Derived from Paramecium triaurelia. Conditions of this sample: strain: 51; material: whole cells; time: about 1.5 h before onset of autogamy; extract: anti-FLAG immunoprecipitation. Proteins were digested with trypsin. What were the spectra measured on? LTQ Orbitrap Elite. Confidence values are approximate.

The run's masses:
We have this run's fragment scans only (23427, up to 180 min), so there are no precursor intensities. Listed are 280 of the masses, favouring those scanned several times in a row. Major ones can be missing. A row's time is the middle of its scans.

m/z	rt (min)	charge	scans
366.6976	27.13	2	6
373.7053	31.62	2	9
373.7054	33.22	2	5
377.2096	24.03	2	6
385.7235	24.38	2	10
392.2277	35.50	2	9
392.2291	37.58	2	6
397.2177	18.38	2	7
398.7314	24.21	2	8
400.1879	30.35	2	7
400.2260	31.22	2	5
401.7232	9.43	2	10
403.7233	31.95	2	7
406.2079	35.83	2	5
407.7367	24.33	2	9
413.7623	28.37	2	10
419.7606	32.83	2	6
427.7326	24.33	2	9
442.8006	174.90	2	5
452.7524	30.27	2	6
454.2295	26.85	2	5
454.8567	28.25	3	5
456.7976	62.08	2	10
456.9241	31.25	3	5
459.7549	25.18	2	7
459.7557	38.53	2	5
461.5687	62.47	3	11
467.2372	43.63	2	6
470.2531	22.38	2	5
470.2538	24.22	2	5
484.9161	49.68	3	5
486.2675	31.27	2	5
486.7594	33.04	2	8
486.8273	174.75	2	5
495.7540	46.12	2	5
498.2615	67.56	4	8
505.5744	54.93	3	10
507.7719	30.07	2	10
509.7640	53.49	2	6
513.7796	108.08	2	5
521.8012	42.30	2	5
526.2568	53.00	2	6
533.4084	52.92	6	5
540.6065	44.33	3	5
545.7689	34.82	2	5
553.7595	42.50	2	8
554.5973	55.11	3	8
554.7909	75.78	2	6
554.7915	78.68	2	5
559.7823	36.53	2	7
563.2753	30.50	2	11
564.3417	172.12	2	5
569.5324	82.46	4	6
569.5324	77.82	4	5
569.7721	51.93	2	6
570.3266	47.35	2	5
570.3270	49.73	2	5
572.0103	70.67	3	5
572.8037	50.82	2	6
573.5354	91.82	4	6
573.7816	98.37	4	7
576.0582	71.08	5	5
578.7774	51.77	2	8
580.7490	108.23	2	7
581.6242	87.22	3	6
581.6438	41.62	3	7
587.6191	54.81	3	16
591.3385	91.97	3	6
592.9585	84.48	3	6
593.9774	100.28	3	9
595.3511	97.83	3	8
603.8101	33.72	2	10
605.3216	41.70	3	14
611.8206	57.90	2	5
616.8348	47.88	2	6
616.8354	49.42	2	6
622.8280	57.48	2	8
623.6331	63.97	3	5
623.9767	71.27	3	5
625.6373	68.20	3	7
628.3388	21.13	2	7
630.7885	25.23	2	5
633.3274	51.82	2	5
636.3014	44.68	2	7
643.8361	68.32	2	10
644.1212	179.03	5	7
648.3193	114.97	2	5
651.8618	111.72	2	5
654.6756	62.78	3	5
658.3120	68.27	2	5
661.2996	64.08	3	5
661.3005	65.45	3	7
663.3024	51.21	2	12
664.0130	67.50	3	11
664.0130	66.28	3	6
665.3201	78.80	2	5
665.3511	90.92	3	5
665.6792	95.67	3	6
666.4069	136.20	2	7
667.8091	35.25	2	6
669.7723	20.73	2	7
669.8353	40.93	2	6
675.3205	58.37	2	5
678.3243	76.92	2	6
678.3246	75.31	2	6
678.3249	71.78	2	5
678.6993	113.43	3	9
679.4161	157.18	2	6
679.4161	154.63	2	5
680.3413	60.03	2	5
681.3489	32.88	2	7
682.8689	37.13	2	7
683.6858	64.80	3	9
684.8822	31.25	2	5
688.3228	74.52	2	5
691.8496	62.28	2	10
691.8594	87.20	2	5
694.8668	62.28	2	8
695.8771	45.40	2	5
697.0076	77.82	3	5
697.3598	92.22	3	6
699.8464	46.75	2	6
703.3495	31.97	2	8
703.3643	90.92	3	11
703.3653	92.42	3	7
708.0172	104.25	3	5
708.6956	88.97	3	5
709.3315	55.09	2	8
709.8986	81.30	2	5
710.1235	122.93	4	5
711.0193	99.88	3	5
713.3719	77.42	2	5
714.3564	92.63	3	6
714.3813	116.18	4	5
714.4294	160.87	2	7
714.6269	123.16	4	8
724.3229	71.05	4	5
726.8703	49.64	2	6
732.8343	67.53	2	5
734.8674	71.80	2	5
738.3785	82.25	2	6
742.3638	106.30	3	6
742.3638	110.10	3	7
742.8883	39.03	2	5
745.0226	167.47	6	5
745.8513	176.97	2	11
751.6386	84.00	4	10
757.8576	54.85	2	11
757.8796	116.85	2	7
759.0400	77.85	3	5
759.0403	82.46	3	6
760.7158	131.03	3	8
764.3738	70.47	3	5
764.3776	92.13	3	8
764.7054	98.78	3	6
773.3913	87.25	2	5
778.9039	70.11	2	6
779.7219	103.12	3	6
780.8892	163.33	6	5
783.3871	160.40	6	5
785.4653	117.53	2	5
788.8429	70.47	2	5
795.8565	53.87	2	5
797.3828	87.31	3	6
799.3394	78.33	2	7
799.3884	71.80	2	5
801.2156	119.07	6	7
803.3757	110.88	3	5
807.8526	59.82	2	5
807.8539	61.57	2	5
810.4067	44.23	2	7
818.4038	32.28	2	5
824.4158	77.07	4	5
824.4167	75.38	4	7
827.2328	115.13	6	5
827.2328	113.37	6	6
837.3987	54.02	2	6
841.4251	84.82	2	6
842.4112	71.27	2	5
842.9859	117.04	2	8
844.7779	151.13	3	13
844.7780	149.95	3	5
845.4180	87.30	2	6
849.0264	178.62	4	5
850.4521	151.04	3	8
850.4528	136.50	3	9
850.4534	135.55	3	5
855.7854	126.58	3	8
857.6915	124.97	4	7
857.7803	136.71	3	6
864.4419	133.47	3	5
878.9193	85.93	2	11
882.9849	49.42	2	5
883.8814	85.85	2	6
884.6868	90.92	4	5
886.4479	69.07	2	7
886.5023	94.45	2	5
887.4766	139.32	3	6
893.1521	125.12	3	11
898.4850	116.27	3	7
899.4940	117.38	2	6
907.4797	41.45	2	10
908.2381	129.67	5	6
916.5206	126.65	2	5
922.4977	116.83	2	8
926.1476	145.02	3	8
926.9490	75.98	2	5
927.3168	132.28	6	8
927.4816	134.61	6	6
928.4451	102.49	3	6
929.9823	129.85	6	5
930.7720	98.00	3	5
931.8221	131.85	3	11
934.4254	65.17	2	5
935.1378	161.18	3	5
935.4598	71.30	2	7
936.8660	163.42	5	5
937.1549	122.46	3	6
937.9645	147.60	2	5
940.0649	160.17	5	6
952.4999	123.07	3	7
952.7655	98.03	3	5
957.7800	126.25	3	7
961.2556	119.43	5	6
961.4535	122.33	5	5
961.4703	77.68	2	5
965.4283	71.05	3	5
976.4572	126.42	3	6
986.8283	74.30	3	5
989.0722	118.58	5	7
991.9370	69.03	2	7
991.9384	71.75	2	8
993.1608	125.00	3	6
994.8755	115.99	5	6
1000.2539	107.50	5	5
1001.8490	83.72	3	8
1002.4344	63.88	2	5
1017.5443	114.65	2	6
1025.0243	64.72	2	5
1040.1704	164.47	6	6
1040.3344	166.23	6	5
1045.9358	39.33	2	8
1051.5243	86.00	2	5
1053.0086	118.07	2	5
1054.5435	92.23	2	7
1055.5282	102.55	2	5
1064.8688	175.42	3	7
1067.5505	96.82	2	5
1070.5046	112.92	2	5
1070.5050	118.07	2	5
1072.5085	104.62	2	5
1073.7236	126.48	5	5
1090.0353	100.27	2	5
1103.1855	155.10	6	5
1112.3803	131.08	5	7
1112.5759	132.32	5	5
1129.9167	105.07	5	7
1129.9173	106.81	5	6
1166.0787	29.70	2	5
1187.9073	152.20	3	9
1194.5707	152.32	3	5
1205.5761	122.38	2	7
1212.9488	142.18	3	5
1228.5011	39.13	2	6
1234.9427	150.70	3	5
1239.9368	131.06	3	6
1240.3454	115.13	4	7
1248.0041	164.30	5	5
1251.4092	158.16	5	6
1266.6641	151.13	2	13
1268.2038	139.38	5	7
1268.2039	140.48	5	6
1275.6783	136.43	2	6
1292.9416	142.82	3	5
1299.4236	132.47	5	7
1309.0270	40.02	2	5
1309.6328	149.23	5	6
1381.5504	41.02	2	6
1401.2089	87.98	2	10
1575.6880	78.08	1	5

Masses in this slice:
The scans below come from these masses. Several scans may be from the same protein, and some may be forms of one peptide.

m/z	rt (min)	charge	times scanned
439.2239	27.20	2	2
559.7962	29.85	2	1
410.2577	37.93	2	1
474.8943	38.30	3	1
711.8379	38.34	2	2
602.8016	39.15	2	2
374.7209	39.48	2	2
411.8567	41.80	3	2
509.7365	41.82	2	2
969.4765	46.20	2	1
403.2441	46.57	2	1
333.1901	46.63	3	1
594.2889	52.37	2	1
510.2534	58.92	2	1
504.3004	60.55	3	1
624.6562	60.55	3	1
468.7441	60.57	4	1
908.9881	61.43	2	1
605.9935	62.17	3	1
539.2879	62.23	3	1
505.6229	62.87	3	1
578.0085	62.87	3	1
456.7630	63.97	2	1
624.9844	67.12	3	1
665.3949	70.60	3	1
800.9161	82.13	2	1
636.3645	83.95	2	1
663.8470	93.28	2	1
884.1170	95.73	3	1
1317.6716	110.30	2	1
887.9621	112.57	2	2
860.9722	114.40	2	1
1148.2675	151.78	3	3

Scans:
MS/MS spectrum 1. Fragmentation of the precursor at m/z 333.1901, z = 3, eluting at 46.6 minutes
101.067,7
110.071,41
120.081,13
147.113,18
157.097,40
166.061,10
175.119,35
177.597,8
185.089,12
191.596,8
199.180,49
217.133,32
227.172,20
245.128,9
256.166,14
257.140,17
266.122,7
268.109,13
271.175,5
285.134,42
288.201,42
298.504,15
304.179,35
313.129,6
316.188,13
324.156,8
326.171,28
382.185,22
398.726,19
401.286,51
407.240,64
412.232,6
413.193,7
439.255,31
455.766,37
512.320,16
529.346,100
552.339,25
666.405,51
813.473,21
Peptide: SPFHQLIR
Match confidence: confident
Peaks accounted for: 110.071 imm H, 120.081 imm F, 157.097 a(2), 175.119 y(1), 185.089 b(2), 217.133 internal PF-CO, 245.128 internal PF, 257.140 internal FH-CO, 271.175 y(2)-NH3, 285.134 internal FH, 288.201 y(2), 304.179 y(7)+++, 382.185 internal PFH, 398.726 y(6)-NH3++, 401.286 y(3), 407.240 y(6)++, 413.193 internal FHQ, 455.766 y(7)++, 512.320 y(4)-NH3, 529.346 y(4), 666.405 y(5), 813.473 y(6)

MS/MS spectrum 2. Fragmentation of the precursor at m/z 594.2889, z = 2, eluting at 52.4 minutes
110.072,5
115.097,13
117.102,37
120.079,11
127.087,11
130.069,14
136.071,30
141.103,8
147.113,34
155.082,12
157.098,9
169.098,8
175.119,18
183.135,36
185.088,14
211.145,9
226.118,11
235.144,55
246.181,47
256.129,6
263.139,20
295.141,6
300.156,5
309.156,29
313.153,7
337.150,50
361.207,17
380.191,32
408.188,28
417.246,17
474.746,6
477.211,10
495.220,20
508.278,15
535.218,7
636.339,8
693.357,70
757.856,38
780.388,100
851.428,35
Peptide: [-17.0265]-QAGPASGQFDVK
Match confidence: confident
Peaks accounted for: 120.079 imm F, 141.103 internal PA-CO, 147.113 y(1), 155.082 a(2), 169.098 internal PA, 226.118 internal AGP, 246.181 y(2), 256.129 internal PAS, 309.156 a(4), 313.153 internal GPAS, 337.150 b(4), 361.207 y(3), 380.191 a(5), 408.188 b(5), 474.746 y(9)++, 477.211 b(6)-H2O, 495.220 b(6), 508.278 y(4), 535.218 b(7)-NH3, 636.339 y(5), 693.357 y(6), 780.388 y(7), 851.428 y(8)

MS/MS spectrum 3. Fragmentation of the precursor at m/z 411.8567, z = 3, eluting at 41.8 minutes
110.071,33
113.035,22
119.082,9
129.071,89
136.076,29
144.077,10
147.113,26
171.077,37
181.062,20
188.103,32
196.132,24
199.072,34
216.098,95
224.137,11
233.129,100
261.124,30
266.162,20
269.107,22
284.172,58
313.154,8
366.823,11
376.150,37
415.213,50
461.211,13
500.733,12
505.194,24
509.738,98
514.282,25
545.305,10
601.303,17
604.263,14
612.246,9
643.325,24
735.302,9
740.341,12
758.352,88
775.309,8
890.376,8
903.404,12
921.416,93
Peptide: TNPYDEVMHK
Match confidence: confident
Peaks accounted for: 110.071 imm H, 136.076 imm Y, 147.113 y(1), 188.103 a(2), 199.072 b(2)-NH3, 216.098 b(2), 233.129 internal PY-CO, 261.124 internal PY, 266.162 y(2)-H2O, 269.107 internal MH, 284.172 y(2), 313.154 b(3), 376.150 internal PYD, 415.213 y(3), 461.211 y(7)++, 500.733 y(8)-H2O++, 505.194 internal PYDE, 509.738 y(8)++, 514.282 y(4), 604.263 internal PYDEV, 643.325 y(5), 735.302 internal PYDEVM, 740.341 y(6)-H2O, 758.352 y(6), 903.404 y(7)-H2O, 921.416 y(7)

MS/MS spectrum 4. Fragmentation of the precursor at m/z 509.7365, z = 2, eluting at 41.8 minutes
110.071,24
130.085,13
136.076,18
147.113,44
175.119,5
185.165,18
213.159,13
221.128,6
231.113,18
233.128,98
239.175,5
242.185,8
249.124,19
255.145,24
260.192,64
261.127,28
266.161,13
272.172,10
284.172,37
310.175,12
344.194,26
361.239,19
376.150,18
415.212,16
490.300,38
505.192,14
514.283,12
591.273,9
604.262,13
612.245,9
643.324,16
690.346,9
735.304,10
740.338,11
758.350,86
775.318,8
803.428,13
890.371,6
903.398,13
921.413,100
Compared with scan 3, this peptide measures about 215.09 Da lighter. Recurring here: that scan's y(1), y(2), y(3), y(4), y(5), y(6) and y(7).
Peptide: PYDEVMHK
Match confidence: confident
Peaks accounted for: 110.071 imm H, 130.085 y(1)-NH3, 136.076 imm Y, 147.113 y(1), 233.128 a(2), 261.127 b(2), 266.161 y(2)-H2O, 284.172 y(2), 376.150 b(3), 415.212 y(3), 505.192 b(4), 514.283 y(4), 604.262 b(5), 643.324 y(5), 735.304 b(6), 740.338 y(6)-H2O, 758.350 y(6), 903.398 y(7)-H2O, 921.413 y(7)

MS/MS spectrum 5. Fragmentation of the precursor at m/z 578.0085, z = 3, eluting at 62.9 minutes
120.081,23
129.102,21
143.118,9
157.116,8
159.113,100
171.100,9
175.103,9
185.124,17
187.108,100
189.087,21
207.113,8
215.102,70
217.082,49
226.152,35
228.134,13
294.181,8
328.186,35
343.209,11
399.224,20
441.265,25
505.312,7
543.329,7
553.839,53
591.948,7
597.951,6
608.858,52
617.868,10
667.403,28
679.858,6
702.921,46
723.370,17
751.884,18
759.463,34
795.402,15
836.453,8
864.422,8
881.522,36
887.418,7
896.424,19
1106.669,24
Peptide: DVLAVQPKPQLTVPAR
Match confidence: confident
Peaks accounted for: 187.108 a(2), 215.102 b(2), 228.134 internal VQ, 328.186 b(3), 343.209 y(3), 399.224 b(4), 441.265 y(8)++, 505.312 y(9)++, 543.329 y(5), 553.839 y(10)++, 608.858 y(11)-H2O++, 617.868 y(11)++, 667.403 y(12)++, 702.921 y(13)++, 759.463 y(14)++, 881.522 y(8), 1106.669 y(10)

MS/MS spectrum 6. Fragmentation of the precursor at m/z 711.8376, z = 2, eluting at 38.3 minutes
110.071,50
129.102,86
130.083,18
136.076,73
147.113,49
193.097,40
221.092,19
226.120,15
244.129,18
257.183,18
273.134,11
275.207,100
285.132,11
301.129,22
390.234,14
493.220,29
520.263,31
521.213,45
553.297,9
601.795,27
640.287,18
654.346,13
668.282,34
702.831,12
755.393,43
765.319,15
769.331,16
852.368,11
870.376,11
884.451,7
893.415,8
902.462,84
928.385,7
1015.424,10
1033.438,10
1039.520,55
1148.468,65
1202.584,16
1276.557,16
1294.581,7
Peptide: GYYHFTTYDKK
Match confidence: confident
Peaks accounted for: 110.071 imm H, 129.102 y(1)-H2O, 136.076 imm Y, 147.113 y(1), 193.097 a(2), 221.092 b(2), 244.129 internal DK, 273.134 internal YH-CO, 275.207 y(2), 285.132 internal HF, 301.129 internal YH, 390.234 y(3), 493.220 a(4), 520.263 y(8)++, 521.213 b(4), 553.297 y(4), 601.795 y(9)++, 640.287 a(5), 654.346 y(5), 668.282 b(5), 702.831 p-H2O++, 755.393 y(6), 769.331 b(6), 852.368 b(7)-H2O, 870.376 b(7), 884.451 y(7)-H2O, 902.462 y(7), 1015.424 b(8)-H2O, 1033.438 b(8), 1039.520 y(8), 1148.468 b(9), 1202.584 y(9), 1276.557 b(10)

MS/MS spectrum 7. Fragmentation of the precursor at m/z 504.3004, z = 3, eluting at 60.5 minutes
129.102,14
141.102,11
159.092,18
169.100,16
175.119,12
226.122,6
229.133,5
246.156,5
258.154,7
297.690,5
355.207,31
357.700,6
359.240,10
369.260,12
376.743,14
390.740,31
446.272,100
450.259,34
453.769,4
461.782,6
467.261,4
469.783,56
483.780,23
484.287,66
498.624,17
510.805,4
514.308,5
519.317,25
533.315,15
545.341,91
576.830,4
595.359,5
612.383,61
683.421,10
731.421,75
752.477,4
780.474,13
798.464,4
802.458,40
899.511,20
Peptide: RVLDKPAWVSIAR
Match confidence: confident
Peaks accounted for: 159.092 imm W, 175.119 y(1), 229.133 y(2)-NH3, 246.156 y(2), 297.690 b(5)-H2O++, 357.700 y(6)-NH3++, 359.240 y(3), 369.260 b(3), 390.740 b(7)++, 446.272 y(4), 450.259 y(8)++, 467.261 b(4)-NH3, 483.780 b(8)++, 484.287 b(4), 498.624 p-NH3+++, 514.308 y(9)++, 533.315 b(9)++, 545.341 y(5), 576.830 b(10)++, 595.359 b(5)-NH3, 612.383 b(5), 731.421 y(6), 752.477 a(7), 780.474 b(7), 802.458 y(7), 899.511 y(8)

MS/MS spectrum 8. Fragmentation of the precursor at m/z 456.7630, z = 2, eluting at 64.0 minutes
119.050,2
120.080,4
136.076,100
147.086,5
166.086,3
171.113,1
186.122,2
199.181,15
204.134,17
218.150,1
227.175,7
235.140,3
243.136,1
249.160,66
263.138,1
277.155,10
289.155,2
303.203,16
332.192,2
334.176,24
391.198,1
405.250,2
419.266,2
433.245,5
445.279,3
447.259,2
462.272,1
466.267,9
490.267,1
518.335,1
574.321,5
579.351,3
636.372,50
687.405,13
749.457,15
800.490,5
Peptide: YLGLYVGK
Match confidence: confident
Peaks accounted for: 136.076 imm Y, 171.113 internal LG, 204.134 y(2), 249.160 a(2), 263.138 internal YV, 277.155 b(2), 303.203 y(3), 334.176 b(3), 419.266 a(4), 433.245 internal GLYV, 447.259 b(4), 466.267 y(4), 579.351 y(5), 636.372 y(6), 749.457 y(7)

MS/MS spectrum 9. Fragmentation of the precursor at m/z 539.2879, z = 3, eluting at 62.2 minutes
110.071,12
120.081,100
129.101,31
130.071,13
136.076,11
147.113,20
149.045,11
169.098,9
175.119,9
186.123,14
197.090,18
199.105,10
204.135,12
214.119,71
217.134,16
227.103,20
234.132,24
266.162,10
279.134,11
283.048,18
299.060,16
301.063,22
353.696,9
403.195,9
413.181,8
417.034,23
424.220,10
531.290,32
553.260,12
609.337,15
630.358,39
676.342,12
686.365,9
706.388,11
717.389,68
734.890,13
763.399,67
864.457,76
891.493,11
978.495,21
Peptide: FPEITHKPIEGYGK
Match confidence: confident
Peaks accounted for: 110.071 imm H, 120.081 imm F, 129.101 y(1)-H2O, 136.076 imm Y, 147.113 y(1), 186.123 y(2)-H2O, 204.135 y(2), 217.134 a(2), 424.220 y(4), 553.260 y(5), 686.365 y(12)++, 706.388 internal PEITHK, 734.890 y(13)++, 763.399 y(7), 891.493 y(8)

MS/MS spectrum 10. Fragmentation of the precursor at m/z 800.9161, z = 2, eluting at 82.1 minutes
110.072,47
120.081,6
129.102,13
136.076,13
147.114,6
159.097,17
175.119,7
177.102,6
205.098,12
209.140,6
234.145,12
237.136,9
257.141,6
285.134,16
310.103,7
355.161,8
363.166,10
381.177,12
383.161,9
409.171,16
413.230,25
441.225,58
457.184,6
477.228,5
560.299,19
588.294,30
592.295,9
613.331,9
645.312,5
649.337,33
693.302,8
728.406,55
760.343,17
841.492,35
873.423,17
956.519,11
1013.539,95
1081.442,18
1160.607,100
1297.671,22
Peptide: GFVHFGDLPGQTVAR
Match confidence: confident
Peaks accounted for: 110.072 imm H, 120.081 imm F, 175.119 y(1), 177.102 a(2), 205.098 b(2), 209.140 internal VH-CO, 237.136 internal VH, 257.141 internal HF-CO, 285.134 internal HF, 413.230 a(4), 441.225 b(4), 457.184 internal HFGD, 560.299 a(5), 588.294 b(5), 645.312 b(6), 649.337 y(12)++, 728.406 y(7), 760.343 b(7), 841.492 y(8), 873.423 b(8), 956.519 y(9), 1013.539 y(10), 1160.607 y(11), 1297.671 y(12)

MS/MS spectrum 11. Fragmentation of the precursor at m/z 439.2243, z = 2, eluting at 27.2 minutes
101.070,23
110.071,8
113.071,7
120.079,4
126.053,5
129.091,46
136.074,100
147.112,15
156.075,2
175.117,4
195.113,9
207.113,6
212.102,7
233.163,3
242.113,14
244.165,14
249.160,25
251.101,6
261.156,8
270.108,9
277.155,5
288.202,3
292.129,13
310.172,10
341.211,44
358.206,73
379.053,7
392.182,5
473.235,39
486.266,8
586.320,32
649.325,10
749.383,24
Peptide: GAYIDPNK
Match confidence: probable
Peaks accounted for: 101.070 a(2), 136.074 imm Y, 147.112 y(1), 212.102 internal PN, 249.160 internal YI-CO, 261.156 y(2), 277.155 internal YI, 292.129 b(3), 358.206 y(3), 392.182 internal YID, 473.235 y(4), 586.320 y(5), 749.383 y(6)

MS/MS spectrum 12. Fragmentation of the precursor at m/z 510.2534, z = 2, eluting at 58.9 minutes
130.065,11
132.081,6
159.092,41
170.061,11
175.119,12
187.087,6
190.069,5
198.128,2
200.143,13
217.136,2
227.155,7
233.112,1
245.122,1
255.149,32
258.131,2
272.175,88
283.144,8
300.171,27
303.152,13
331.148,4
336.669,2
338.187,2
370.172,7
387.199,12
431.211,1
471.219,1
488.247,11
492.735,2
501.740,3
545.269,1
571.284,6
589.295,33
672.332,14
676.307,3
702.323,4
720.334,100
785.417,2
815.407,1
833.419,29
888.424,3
Peptide: WLMTTPDR
Match confidence: confident
Peaks accounted for: 159.092 imm W, 175.119 y(1), 272.175 a(2), 300.171 b(2), 370.172 y(3)-NH3, 387.199 y(3), 431.211 b(3), 471.219 y(4)-NH3, 488.247 y(4), 501.740 p-NH3++, 571.284 y(5)-H2O, 589.295 y(5), 702.323 y(6)-H2O, 720.334 y(6), 815.407 y(7)-H2O, 833.419 y(7)

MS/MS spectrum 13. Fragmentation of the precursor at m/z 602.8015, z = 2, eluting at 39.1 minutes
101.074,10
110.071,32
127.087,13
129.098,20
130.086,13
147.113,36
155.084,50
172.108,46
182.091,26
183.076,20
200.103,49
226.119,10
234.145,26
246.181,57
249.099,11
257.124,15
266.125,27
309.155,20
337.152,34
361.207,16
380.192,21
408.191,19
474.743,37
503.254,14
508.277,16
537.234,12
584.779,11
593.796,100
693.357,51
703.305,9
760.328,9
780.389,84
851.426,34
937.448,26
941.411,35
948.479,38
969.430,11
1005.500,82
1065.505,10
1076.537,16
Against scan 2, this peptide measures about 17.03 Da heavier. The peaks in common include scan 2's y(1), y(2), y(3), y(4), y(6), y(7), y(8) and y(9)++.
Peptide: QAGPASGQFDVK
Match confidence: confident
Peaks accounted for: 130.086 y(1)-NH3, 147.113 y(1), 172.108 a(2), 182.091 b(2)-H2O, 183.076 b(2)-NH3, 200.103 b(2), 226.119 internal AGP, 246.181 y(2), 257.124 b(3), 337.152 b(4)-NH3, 361.207 y(3), 408.191 b(5)-NH3, 474.743 y(9)++, 503.254 y(10)++, 508.277 y(4), 593.796 p-H2O++, 693.357 y(6), 780.389 y(7), 851.426 y(8), 941.411 b(10)-H2O, 948.479 y(9), 1005.500 y(10), 1076.537 y(11)
Probable second peptide in the scan: HQGIMVGMDSK, 2+, precursor 601.79. Ions: 234.145 y(2), 266.125 b(2), 537.234 y(5), 937.448 y(9), 969.430 b(9), 1065.505 y(10)

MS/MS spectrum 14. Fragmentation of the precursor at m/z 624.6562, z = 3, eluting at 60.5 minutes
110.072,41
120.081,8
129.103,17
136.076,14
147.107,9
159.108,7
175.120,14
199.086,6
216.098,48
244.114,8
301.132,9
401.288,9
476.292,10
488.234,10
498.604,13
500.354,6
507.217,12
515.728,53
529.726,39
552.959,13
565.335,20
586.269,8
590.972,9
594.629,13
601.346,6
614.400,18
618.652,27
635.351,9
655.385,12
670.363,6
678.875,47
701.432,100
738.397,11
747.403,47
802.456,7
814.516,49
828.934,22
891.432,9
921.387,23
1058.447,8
Peptide: TNYHSFNGHISNVILR
Match confidence: confident
Peaks accounted for: 110.072 imm H, 120.081 imm F, 136.076 imm Y, 175.120 y(1), 216.098 b(2), 301.132 internal YH, 401.288 y(3), 476.292 y(8)++, 498.604 y(13)+++, 500.354 y(4), 529.726 b(9)++, 552.959 y(14)+++, 586.269 b(10)++, 590.972 y(15)+++, 614.400 y(5), 618.652 p-H2O+++, 635.351 y(11)++, 670.363 y(12)-NH3++, 678.875 y(12)++, 701.432 y(6), 738.397 y(13)-H2O++, 747.403 y(13)++, 814.516 y(7), 828.934 y(14)++, 921.387 b(8), 1058.447 b(9)

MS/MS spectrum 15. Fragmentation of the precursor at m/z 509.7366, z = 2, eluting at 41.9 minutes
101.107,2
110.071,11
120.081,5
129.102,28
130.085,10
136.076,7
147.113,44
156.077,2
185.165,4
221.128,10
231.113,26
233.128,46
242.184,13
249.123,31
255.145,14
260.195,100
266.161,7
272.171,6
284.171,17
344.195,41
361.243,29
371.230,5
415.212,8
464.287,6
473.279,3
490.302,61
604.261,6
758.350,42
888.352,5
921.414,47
The same precursor as scan 4 and at about the same time. The peaks in common include scan 4's b(5), y(1), y(2), y(3), y(6) and y(7).
Peptide: PYDEVMHK
Match confidence: confident
Peaks accounted for: 101.107 imm K, 110.071 imm H, 129.102 y(1)-H2O, 130.085 y(1)-NH3, 136.076 imm Y, 147.113 y(1), 233.128 a(2), 266.161 y(2)-H2O, 284.171 y(2), 415.212 y(3), 604.261 b(5), 758.350 y(6), 921.414 y(7)

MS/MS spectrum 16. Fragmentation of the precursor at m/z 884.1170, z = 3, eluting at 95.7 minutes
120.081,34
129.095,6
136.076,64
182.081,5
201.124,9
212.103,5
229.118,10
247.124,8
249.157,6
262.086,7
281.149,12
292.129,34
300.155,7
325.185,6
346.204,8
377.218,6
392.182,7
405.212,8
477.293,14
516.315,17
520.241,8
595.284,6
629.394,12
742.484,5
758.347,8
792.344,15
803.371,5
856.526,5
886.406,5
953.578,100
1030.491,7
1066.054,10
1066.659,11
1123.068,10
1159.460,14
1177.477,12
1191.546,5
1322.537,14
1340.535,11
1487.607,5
Peptide: GAYIDPNKGNYENM[+15.9949]LPNLLGLQAK at M+1
Match confidence: probable
Peaks accounted for: 136.076 imm Y, 201.124 y(2)-NH3, 212.103 internal PN, 229.118 internal ID, 262.086 internal NM[+15.9949], 292.129 b(3), 325.185 internal LPN, 377.218 a(4), 392.182 internal YID, 405.212 b(4), 477.293 y(9)++, 516.315 y(5), 520.241 b(5), 629.394 y(6), 742.484 y(7), 792.344 b(14)++, 856.526 y(8), 953.578 y(9), 1030.491 b(10), 1066.659 y(10), 1123.068 y(20)++

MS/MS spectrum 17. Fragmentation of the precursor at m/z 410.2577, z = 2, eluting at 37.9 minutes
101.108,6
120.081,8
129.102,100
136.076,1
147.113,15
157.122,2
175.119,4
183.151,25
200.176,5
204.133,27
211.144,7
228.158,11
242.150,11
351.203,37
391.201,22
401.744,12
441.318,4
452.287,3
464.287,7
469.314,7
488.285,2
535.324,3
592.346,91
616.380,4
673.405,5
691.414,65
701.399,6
Peptide: KVGAIFGK
Match confidence: confident
Peaks accounted for: 101.108 a(1), 120.081 imm F, 129.102 y(1)-H2O, 147.113 y(1), 200.176 a(2), 204.133 y(2), 211.144 b(2)-NH3, 242.150 internal GAI, 351.203 y(3), 401.744 p-NH3++, 441.318 a(5), 452.287 b(5)-NH3, 464.287 y(4), 469.314 b(5), 535.324 y(5), 592.346 y(6), 616.380 b(6), 673.405 b(7), 691.414 y(7)

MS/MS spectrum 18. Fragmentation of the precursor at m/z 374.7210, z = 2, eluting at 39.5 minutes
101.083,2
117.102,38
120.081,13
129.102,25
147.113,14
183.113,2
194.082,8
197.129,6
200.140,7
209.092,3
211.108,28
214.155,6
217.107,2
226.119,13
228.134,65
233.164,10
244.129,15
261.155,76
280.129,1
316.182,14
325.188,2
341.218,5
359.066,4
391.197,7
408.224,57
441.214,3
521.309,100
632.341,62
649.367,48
Peptide: VGAIFGKG
Match confidence: confident
Peaks accounted for: 120.081 imm F, 129.102 a(2), 200.140 a(3), 228.134 b(3), 244.129 y(3)-NH3, 261.155 y(3), 325.188 y(7)++, 341.218 b(4), 391.197 y(4)-NH3, 408.224 y(4), 521.309 y(5), 632.341 y(7)-NH3, 649.367 y(7)

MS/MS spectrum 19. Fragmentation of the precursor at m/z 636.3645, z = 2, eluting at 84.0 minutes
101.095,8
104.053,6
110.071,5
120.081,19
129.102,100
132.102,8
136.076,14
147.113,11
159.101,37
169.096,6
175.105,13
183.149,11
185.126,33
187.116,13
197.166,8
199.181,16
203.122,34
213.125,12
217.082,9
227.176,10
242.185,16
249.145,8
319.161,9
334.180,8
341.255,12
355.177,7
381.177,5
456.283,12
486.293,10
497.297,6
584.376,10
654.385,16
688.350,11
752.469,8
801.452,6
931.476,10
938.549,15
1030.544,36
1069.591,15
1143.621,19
Peptide: KLVDKPAWMAL
Match confidence: possible
Runners-up: KIVDKPAWMAL [possible]
I/L variants: identical fragment masses.
Fragments explained for the leading candidate: 104.053 imm M, 132.102 y(1), 242.185 b(2), 334.180 y(3), 341.255 b(3), 355.177 internal PAW, 456.283 b(4), 584.376 b(5), 688.350 y(6), 752.469 b(7), 931.476 y(8), 938.549 b(8), 1030.544 y(9), 1069.591 b(9), 1143.621 y(10)

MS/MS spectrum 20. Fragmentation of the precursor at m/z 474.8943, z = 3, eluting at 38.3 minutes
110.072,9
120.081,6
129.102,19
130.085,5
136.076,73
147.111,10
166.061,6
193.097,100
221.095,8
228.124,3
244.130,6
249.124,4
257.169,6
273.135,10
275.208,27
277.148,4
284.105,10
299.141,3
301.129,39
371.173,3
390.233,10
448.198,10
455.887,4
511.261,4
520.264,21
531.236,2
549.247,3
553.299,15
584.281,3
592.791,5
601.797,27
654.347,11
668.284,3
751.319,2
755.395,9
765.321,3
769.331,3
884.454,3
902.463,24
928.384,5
The same neutral mass as scan 6, in a different charge state and at about the same time. Recurring here: scan 6's y(2), y(3), y(4), y(5), y(6), y(7), y(8)++ and y(9)++.
Peptide: GYYHFTTYDKK
Match confidence: confident
Peaks accounted for: 110.072 imm H, 120.081 imm F, 129.102 y(1)-H2O, 130.085 y(1)-NH3, 136.076 imm Y, 147.111 y(1), 193.097 a(2), 221.095 b(2), 244.130 internal DK, 249.124 internal FT, 273.135 internal YH-CO, 275.208 y(2), 301.129 internal YH, 390.233 y(3), 448.198 internal YHF, 455.887 y(10)+++, 511.261 y(8)-H2O++, 520.264 y(8)++, 549.247 internal YHFT, 553.299 y(4), 592.791 y(9)-H2O++, 601.797 y(9)++, 654.347 y(5), 668.284 b(5), 751.319 b(6)-H2O, 755.395 y(6), 769.331 b(6), 884.454 y(7)-H2O, 902.463 y(7)

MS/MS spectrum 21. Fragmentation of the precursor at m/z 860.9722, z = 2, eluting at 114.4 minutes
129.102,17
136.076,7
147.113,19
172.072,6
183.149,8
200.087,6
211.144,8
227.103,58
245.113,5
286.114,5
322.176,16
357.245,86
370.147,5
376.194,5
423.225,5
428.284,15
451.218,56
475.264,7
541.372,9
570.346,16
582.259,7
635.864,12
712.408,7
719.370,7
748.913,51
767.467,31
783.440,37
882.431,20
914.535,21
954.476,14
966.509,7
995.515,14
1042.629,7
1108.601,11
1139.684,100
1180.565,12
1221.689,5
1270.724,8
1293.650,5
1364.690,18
Peptide: [-17.0265]-QIPEMPKFPELAPIK
Match confidence: confident
Peaks accounted for: 129.102 y(1)-H2O, 147.113 y(1), 183.149 internal IP-CO, 211.144 internal IP, 227.103 internal PE, 322.176 b(3), 357.245 y(3), 423.225 a(4), 428.284 y(4), 451.218 b(4), 541.372 y(5), 570.346 y(10)++, 582.259 b(5), 635.864 y(11)++, 748.913 y(13)++, 767.467 y(7), 914.535 y(8), 954.476 b(8), 1042.629 y(9), 1139.684 y(10), 1180.565 b(10), 1270.724 y(11), 1293.650 b(11), 1364.690 b(12)

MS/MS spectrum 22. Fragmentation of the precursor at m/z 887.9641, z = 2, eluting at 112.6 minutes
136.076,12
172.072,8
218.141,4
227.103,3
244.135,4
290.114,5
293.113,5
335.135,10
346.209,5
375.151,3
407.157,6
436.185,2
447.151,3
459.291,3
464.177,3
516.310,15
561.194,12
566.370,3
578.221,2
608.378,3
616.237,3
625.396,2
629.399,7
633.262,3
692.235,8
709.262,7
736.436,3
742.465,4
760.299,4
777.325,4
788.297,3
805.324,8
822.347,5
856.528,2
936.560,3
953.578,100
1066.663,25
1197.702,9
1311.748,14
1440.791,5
Peptide: GNYENMLPNLLGLQAK
Match confidence: possible
Runners-up: GNYENMLPNLLGIQAK [possible]
I/L variants: identical fragment masses.
Fragments explained for the leading candidate: 136.076 imm Y, 172.072 b(2), 293.113 internal YE, 335.135 b(3), 346.209 y(3), 407.157 internal NYE, 436.185 a(4), 447.151 b(4)-NH3, 459.291 y(4), 464.177 b(4), 516.310 y(5), 561.194 b(5)-NH3, 578.221 b(5), 608.378 internal PNLLGL, 629.399 y(6), 692.235 b(6)-NH3, 709.262 b(6), 805.324 b(7)-NH3, 822.347 b(7), 856.528 y(8), 936.560 y(9)-NH3, 953.578 y(9), 1066.663 y(10), 1197.702 y(11), 1311.748 y(12), 1440.791 y(13)

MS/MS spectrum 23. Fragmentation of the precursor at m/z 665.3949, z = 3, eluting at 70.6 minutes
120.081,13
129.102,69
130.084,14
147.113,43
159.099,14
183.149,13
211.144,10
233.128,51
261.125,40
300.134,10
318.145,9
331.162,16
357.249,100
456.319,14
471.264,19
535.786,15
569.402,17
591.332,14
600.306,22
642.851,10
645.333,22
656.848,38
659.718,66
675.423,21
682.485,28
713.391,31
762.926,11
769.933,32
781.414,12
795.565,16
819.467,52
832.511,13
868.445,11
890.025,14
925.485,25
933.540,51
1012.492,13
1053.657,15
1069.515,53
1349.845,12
Peptide: KSDWKPAKEEIILVPLK
Match confidence: confident
Peaks accounted for: 129.102 y(1)-H2O, 130.084 y(1)-NH3, 147.113 y(1), 183.149 internal PL-CO, 211.144 internal PL, 331.162 b(3), 357.249 y(3), 456.319 y(4), 471.264 b(8)++, 535.786 b(9)++, 569.402 y(5), 600.306 b(10)++, 645.333 b(5), 656.848 b(11)++, 659.718 p-NH3+++, 675.423 y(12)++, 682.485 y(6), 713.391 b(12)++, 769.933 b(13)++, 795.565 y(7), 819.467 b(14)++, 832.511 y(14)++, 890.025 y(15)++, 933.540 y(16)++, 1053.657 y(9), 1349.845 y(12)

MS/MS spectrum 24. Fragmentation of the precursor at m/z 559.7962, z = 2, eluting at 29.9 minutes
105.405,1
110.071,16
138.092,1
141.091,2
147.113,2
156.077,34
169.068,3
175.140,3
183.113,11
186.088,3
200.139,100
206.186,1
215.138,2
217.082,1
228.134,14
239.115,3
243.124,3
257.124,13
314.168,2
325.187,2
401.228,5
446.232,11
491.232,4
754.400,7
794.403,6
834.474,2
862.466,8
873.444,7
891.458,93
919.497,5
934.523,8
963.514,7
Peptide: NLPFRPHTH
Match confidence: confident
Peaks accounted for: 110.071 imm H, 156.077 y(1), 200.139 a(2), 228.134 b(2), 239.115 y(2)-H2O, 257.124 y(2), 325.187 b(3), 401.228 internal PFR, 446.232 y(7)++, 491.232 y(4), 794.403 y(6), 834.474 a(7), 862.466 b(7), 873.444 y(7)-H2O, 891.458 y(7), 963.514 b(8)

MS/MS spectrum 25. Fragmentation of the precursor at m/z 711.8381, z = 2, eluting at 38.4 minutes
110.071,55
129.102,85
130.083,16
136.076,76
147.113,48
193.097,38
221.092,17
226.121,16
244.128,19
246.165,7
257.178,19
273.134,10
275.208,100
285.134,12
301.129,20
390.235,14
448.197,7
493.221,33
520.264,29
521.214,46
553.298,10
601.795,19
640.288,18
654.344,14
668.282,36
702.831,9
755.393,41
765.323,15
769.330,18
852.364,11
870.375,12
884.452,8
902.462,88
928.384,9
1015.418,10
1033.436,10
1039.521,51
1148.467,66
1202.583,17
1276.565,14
Same neutral mass as scan 20, in a different charge state and at about the same time. Shared peaks include scan 20's y(2), y(3), y(4), y(5), y(6), y(7), y(8)++ and y(9)++.
Peptide: GYYHFTTYDKK
Match confidence: confident
Peaks accounted for: 110.071 imm H, 129.102 y(1)-H2O, 136.076 imm Y, 147.113 y(1), 193.097 a(2), 221.092 b(2), 244.128 internal DK, 273.134 internal YH-CO, 275.208 y(2), 285.134 internal HF, 301.129 internal YH, 390.235 y(3), 448.197 internal YHF, 493.221 a(4), 520.264 y(8)++, 521.214 b(4), 553.298 y(4), 601.795 y(9)++, 640.288 a(5), 654.344 y(5), 668.282 b(5), 702.831 p-H2O++, 755.393 y(6), 769.330 b(6), 852.364 b(7)-H2O, 870.375 b(7), 884.452 y(7)-H2O, 902.462 y(7), 1033.436 b(8), 1039.521 y(8), 1148.467 b(9), 1202.583 y(9), 1276.565 b(10)

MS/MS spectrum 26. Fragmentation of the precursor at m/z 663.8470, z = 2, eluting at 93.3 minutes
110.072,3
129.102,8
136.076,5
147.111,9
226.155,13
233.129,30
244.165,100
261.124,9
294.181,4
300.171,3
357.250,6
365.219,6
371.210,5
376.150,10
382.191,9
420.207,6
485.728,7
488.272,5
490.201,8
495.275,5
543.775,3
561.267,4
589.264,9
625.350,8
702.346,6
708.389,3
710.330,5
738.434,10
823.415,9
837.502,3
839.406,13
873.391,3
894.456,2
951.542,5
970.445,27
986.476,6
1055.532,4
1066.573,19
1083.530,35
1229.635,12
Peptide: PYDNVLHMIPK
Match confidence: confident
Peaks accounted for: 110.072 imm H, 129.102 y(1)-H2O, 136.076 imm Y, 147.111 y(1), 226.155 y(2)-H2O, 233.129 a(2), 244.165 y(2), 261.124 b(2), 357.250 y(3), 376.150 b(3), 382.191 internal LHM, 420.207 b(7)++, 485.728 b(8)++, 495.275 internal LHMI, 561.267 a(5), 589.264 b(5), 625.350 y(5), 702.346 b(6), 738.434 y(6), 837.502 y(7), 839.406 b(7), 951.542 y(8), 970.445 b(8), 1055.532 a(9), 1066.573 y(9), 1083.530 b(9), 1229.635 y(10)

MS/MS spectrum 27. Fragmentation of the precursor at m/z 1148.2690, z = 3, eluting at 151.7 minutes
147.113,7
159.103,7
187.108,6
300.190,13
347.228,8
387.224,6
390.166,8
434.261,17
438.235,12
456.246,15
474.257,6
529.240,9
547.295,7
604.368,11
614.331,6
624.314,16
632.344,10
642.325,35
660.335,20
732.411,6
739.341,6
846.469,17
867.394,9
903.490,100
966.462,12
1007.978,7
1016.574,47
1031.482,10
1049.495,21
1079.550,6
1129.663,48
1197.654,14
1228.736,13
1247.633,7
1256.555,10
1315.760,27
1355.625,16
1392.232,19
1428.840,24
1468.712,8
Peptide: SVISSWPYEPQQQAADQVLSVLLGNQGLSSIK
Match confidence: confident
Peaks accounted for: 147.113 y(1), 187.108 b(2), 300.190 b(3), 347.228 y(3), 387.224 b(4), 390.166 internal PYE, 434.261 y(4), 456.246 b(5)-H2O, 474.257 b(5), 604.368 y(6), 624.314 internal PQQQAA, 632.344 a(6), 642.325 b(6)-H2O, 660.335 b(6), 846.469 y(8), 903.490 y(9), 1016.574 y(10), 1031.482 b(9)-H2O, 1049.495 b(9), 1129.663 y(11), 1197.654 y(23)++, 1228.736 y(12), 1315.760 y(13), 1392.232 y(26)++, 1428.840 y(14)

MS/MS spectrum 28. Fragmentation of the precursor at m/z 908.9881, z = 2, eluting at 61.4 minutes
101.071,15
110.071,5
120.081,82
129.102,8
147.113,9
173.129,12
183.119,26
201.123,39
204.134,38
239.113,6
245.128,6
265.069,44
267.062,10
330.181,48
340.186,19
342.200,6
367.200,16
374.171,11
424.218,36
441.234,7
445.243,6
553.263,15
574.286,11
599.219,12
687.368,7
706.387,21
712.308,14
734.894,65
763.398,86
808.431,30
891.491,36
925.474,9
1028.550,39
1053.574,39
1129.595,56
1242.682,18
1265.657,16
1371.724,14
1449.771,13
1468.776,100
Peptide: VTFPEITHKPIEGYGK at M+1
Match confidence: confident
Peaks accounted for: 110.071 imm H, 120.081 imm F, 129.102 y(1)-H2O, 147.113 y(1), 173.129 a(2), 201.123 b(2), 204.134 y(2), 239.113 internal TH, 245.128 internal FP, 330.181 b(3)-H2O, 340.186 internal PEI, 367.200 y(3), 374.171 internal FPE, 424.218 y(4), 441.234 internal PEIT, 445.243 b(4), 553.263 y(5), 574.286 b(5), 687.368 b(6), 706.387 internal PEITHK, 734.894 y(13)++, 763.398 y(7), 808.431 y(14)++, 891.491 y(8), 925.474 b(8), 1028.550 y(9), 1053.574 b(9), 1129.595 y(10), 1242.682 y(11), 1371.724 y(12), 1449.771 b(13), 1468.776 y(13)

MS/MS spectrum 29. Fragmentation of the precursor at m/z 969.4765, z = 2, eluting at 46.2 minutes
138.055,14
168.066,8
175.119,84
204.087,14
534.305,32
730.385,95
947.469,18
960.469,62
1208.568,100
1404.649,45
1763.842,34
Peptide: LTYRPNYQGDAAQIGDR
Match confidence: possible
Peaks accounted for: 175.119 y(1), 534.305 b(4), 730.385 y(7), 960.469 p-H2O++, 1208.568 b(10), 1404.649 y(13), 1763.842 b(16)

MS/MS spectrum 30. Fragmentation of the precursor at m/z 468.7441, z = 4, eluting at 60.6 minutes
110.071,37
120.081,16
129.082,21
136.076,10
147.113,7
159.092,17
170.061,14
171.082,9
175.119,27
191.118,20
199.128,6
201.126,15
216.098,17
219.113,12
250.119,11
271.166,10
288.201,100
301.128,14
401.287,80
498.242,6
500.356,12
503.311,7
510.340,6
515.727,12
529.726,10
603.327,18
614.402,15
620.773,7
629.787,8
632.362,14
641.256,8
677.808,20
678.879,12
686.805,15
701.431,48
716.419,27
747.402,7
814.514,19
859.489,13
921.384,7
Same neutral mass as scan 14, at another charge and at about the same time. Recurring here: scan 14's y(1), y(3), y(4), y(5), y(6), y(7), y(12)++ and y(13)++.
Peptide: TNYHSFNGHISNVILR
Match confidence: confident
Peaks accounted for: 110.071 imm H, 120.081 imm F, 136.076 imm Y, 175.119 y(1), 201.126 internal IS, 216.098 b(2), 288.201 y(2), 301.128 internal YH, 401.287 y(3), 500.356 y(4), 529.726 b(9)++, 614.402 y(5), 620.773 b(11)-H2O++, 629.787 b(11)++, 678.879 y(12)++, 686.805 b(12)++, 701.431 y(6), 747.402 y(13)++, 814.514 y(7), 921.384 b(8)

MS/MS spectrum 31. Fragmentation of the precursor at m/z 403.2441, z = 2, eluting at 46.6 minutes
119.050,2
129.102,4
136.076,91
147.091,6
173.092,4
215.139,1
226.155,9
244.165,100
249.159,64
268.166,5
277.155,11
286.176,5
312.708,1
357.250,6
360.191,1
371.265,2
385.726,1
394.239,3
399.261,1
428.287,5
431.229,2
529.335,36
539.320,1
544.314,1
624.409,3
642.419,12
Peptide: YLTAIPK
Match confidence: confident
Peaks accounted for: 129.102 y(1)-H2O, 136.076 imm Y, 173.092 internal TA, 215.139 internal LT, 226.155 y(2)-H2O, 244.165 y(2), 249.159 a(2), 268.166 internal LTA-H2O, 277.155 b(2), 286.176 internal LTA, 312.708 y(6)-H2O++, 357.250 y(3), 360.191 b(3)-H2O, 394.239 p-H2O++, 399.261 internal LTAI, 428.287 y(4), 431.229 b(4)-H2O, 529.335 y(5), 544.314 b(5)-H2O, 624.409 y(6)-H2O, 642.419 y(6)

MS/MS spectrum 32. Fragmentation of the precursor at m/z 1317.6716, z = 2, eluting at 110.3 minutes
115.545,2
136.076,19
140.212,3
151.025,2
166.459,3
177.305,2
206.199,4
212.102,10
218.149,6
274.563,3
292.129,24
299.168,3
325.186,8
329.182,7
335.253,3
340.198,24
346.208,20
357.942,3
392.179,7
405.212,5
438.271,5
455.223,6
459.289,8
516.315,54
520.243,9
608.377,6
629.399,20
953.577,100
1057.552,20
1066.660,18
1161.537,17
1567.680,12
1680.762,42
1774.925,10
Peptide: GAYIDPNKGNYENMLPNLLGLQAK at M+1
Match confidence: probable
Peaks accounted for: 136.076 imm Y, 212.102 internal PN, 218.149 y(2), 292.129 b(3), 299.168 internal GLQ, 325.186 internal LPN, 329.182 y(3)-NH3, 340.198 internal PNK, 346.208 y(3), 392.179 internal YID, 405.212 b(4), 438.271 internal LPNL, 455.223 internal DPNK, 459.289 y(4), 516.315 y(5), 520.243 b(5), 608.377 internal PNLLGL, 629.399 y(6), 953.577 y(9), 1057.552 y(19)++, 1066.660 y(10), 1567.680 b(14), 1680.762 b(15), 1774.925 y(16)

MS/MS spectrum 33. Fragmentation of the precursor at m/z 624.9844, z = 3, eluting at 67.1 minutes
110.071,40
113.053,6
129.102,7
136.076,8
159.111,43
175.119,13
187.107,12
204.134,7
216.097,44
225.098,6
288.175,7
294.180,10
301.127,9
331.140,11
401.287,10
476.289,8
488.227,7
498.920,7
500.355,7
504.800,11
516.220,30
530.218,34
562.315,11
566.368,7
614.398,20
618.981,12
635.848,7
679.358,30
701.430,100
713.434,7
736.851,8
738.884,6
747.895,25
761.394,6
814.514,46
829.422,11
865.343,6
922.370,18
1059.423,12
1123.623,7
Compared with scan 30, the neutral mass is about 0.98 Da heavier. Recurring here: scan 30's b(2), y(1), y(3), y(4), y(5), y(6) and y(7). Shifted by that mass, divided by the ion's charge: scan 30's b(8) to 922.370, b(9)++ to 530.218, y(12)++ to 679.358, y(13)++ to 747.895.
Peptide: TNYHSFN[+0.9840]GHISNVILR
Match confidence: confident
Peaks accounted for: 110.071 imm H, 136.076 imm Y, 175.119 y(1), 216.097 b(2), 225.098 internal HS, 301.127 internal YH, 401.287 y(3), 476.289 y(8)++, 488.227 a(4), 500.355 y(4), 504.800 y(9)++, 516.220 b(4), 530.218 b(9)++, 562.315 y(10)++, 614.398 y(5), 618.981 p-H2O+++, 635.848 y(11)++, 679.358 y(12)++, 701.430 y(6), 738.884 y(13)-H2O++, 747.895 y(13)++, 814.514 y(7), 829.422 y(14)++, 865.343 b(7), 922.370 b(8), 1059.423 b(9), 1123.623 y(10)

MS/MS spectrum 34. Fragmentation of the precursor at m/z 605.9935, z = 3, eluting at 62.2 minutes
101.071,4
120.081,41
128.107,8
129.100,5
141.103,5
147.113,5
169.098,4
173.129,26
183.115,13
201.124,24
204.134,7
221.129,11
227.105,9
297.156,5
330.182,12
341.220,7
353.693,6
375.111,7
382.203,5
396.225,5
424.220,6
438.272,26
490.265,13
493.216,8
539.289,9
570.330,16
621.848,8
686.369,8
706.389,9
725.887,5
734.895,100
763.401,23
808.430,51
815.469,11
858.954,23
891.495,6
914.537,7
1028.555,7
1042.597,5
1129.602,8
Compared with scan 9, the neutral mass is about 200.12 Da heavier. Shared peaks include scan 9's y(1), y(2), y(4), y(7), y(8), y(12)++ and y(13)++.
Peptide: VTFPEITHKPIEGYGK
Match confidence: confident
Peaks accounted for: 120.081 imm F, 147.113 y(1), 173.129 a(2), 183.115 b(2)-H2O, 201.124 b(2), 204.134 y(2), 227.105 internal PE, 330.182 b(3)-H2O, 382.203 y(7)++, 424.220 y(4), 490.265 y(13)+++, 539.289 y(14)+++, 621.848 y(11)++, 686.369 y(12)++, 706.389 internal PEITHK, 725.887 y(13)-H2O++, 734.895 y(13)++, 763.401 y(7), 808.430 y(14)++, 858.954 y(15)++, 891.495 y(8), 1028.555 y(9), 1129.602 y(10)

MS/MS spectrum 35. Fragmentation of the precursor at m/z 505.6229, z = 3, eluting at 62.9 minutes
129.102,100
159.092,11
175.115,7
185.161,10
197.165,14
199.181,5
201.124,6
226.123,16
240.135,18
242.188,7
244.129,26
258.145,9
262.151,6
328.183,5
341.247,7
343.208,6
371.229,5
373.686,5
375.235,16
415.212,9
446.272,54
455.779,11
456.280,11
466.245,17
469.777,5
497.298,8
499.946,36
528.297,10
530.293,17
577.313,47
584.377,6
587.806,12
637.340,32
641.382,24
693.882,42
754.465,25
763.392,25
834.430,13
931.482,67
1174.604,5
Peptide: KLVDKPAWMALSR
Match confidence: possible
Runners-up: KIVDKPAWMALSR [possible]
I/L variants: identical fragment masses.
Fragments explained for the leading candidate: 159.092 imm W, 201.124 internal LS, 242.188 b(2), 244.129 internal DK, 262.151 y(2), 373.686 y(6)-NH3++, 375.235 y(3), 446.272 y(4), 456.280 b(4), 466.245 y(8)++, 469.777 b(8)++, 499.946 p-NH3+++, 530.293 y(9)++, 577.313 y(5), 584.377 b(5), 587.806 y(10)++, 637.340 y(11)++, 693.882 y(12)++, 763.392 y(6), 834.430 y(7), 931.482 y(8), 1174.604 y(10)

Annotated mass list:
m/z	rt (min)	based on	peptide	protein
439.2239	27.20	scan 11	GAYIDPNK	Uncharacterized protein (A0A8S1SCR8)
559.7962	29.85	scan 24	NLPFRPHTH	Uncharacterized protein (A0A8S1SCR8)
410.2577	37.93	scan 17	KVGAIFGK	Uncharacterized protein (A0A8S1SCR8)
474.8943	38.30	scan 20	GYYHFTTYDKK	Uncharacterized protein (A0A8S1SCR8)
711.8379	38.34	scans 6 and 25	GYYHFTTYDKK	Uncharacterized protein (A0A8S1SCR8)
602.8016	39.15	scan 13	QAGPASGQFDVK	Uncharacterized protein (A0A8S1SCR8)
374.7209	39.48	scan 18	VGAIFGKG	Uncharacterized protein (A0A8S1SCR8)
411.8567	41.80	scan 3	TNPYDEVMHK	Uncharacterized protein (A0A8S1SCR8)
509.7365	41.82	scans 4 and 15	PYDEVMHK	Uncharacterized protein (A0A8S1SCR8)
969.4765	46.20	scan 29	LTYRPNYQGDAAQIGDR (uncertain)	Uncharacterized protein (A0A8S1SCR8), if the peptide is right
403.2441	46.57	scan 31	YLTAIPK	Uncharacterized protein (A0A8S1SCR8)
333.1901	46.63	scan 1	SPFHQLIR	Uncharacterized protein (A0A8S1SCR8)
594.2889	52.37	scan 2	[-17.0265]-QAGPASGQFDVK	Uncharacterized protein (A0A8S1SCR8)
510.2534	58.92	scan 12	WLMTTPDR	Uncharacterized protein (A0A8S1SCR8)
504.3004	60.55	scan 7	RVLDKPAWVSIAR	Uncharacterized protein (A0A8S1SCR8)
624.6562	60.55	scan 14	TNYHSFNGHISNVILR	Uncharacterized protein (A0A8S1SCR8)
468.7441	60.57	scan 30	TNYHSFNGHISNVILR	Uncharacterized protein (A0A8S1SCR8)
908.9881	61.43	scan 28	VTFPEITHKPIEGYGK at M+1	Uncharacterized protein (A0A8S1SCR8)
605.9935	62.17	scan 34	VTFPEITHKPIEGYGK	Uncharacterized protein (A0A8S1SCR8)
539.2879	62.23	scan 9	FPEITHKPIEGYGK	Uncharacterized protein (A0A8S1SCR8)
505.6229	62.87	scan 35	KLVDKPAWMALSR (I or L uncertain)	Uncharacterized protein (A0A8S1SCR8)
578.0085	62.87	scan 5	DVLAVQPKPQLTVPAR	Uncharacterized protein (A0A8S1SCR8)
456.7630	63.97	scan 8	YLGLYVGK	Uncharacterized protein (A0A8S1SCR8)
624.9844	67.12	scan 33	TNYHSFN[+0.9840]GHISNVILR	Uncharacterized protein (A0A8S1SCR8)
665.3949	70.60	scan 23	KSDWKPAKEEIILVPLK	Uncharacterized protein (A0A8S1SCR8)
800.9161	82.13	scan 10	GFVHFGDLPGQTVAR	Uncharacterized protein (A0A8S1SCR8)
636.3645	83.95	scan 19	KLVDKPAWMAL (I or L uncertain)	Uncharacterized protein (A0A8S1SCR8)
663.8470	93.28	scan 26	PYDNVLHMIPK	Uncharacterized protein (A0A8S1SCR8)
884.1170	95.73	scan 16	GAYIDPNKGNYENM[+15.9949]LPNLLGLQAK at M+1	Uncharacterized protein (A0A8S1SCR8)
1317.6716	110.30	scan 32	GAYIDPNKGNYENMLPNLLGLQAK at M+1	Uncharacterized protein (A0A8S1SCR8)
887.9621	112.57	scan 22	GNYENMLPNLLGLQAK (I or L uncertain)	Uncharacterized protein (A0A8S1SCR8)
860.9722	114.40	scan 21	[-17.0265]-QIPEMPKFPELAPIK	Uncharacterized protein (A0A8S1SCR8)
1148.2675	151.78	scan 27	SVISSWPYEPQQQAADQVLSVLLGNQGLSSIK	Uncharacterized protein (A0A8S1SCR8)

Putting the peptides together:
- Scans 1, 2, 3, 4, 5, 6, 7, 8, 9, 10, 11, 12, 13, 14, 15, 16, 17, 18, 19, 20, 21, 22, 23, 24, 25, 26, 27, 28, 30, 31, 32, 33, 34 and 35: 26 peptides of Uncharacterized protein (POCTA_138.1.T0090058, A0A8S1SCR8, Paramecium octaurelia). These scans cover residues 5866-5874, 6135-6144, 6291-6303, 6415-6430, 6446-6460, 6612-6619, 6705-6724, 6808-6823, 7019-7029, 7050-7098, 7125-7132, 7137-7144, 7169-7179, 7216-7230, 7284-7299, 7492-7523 and 7527-7538 of its 7602 residues. Scan 29 may belong here too.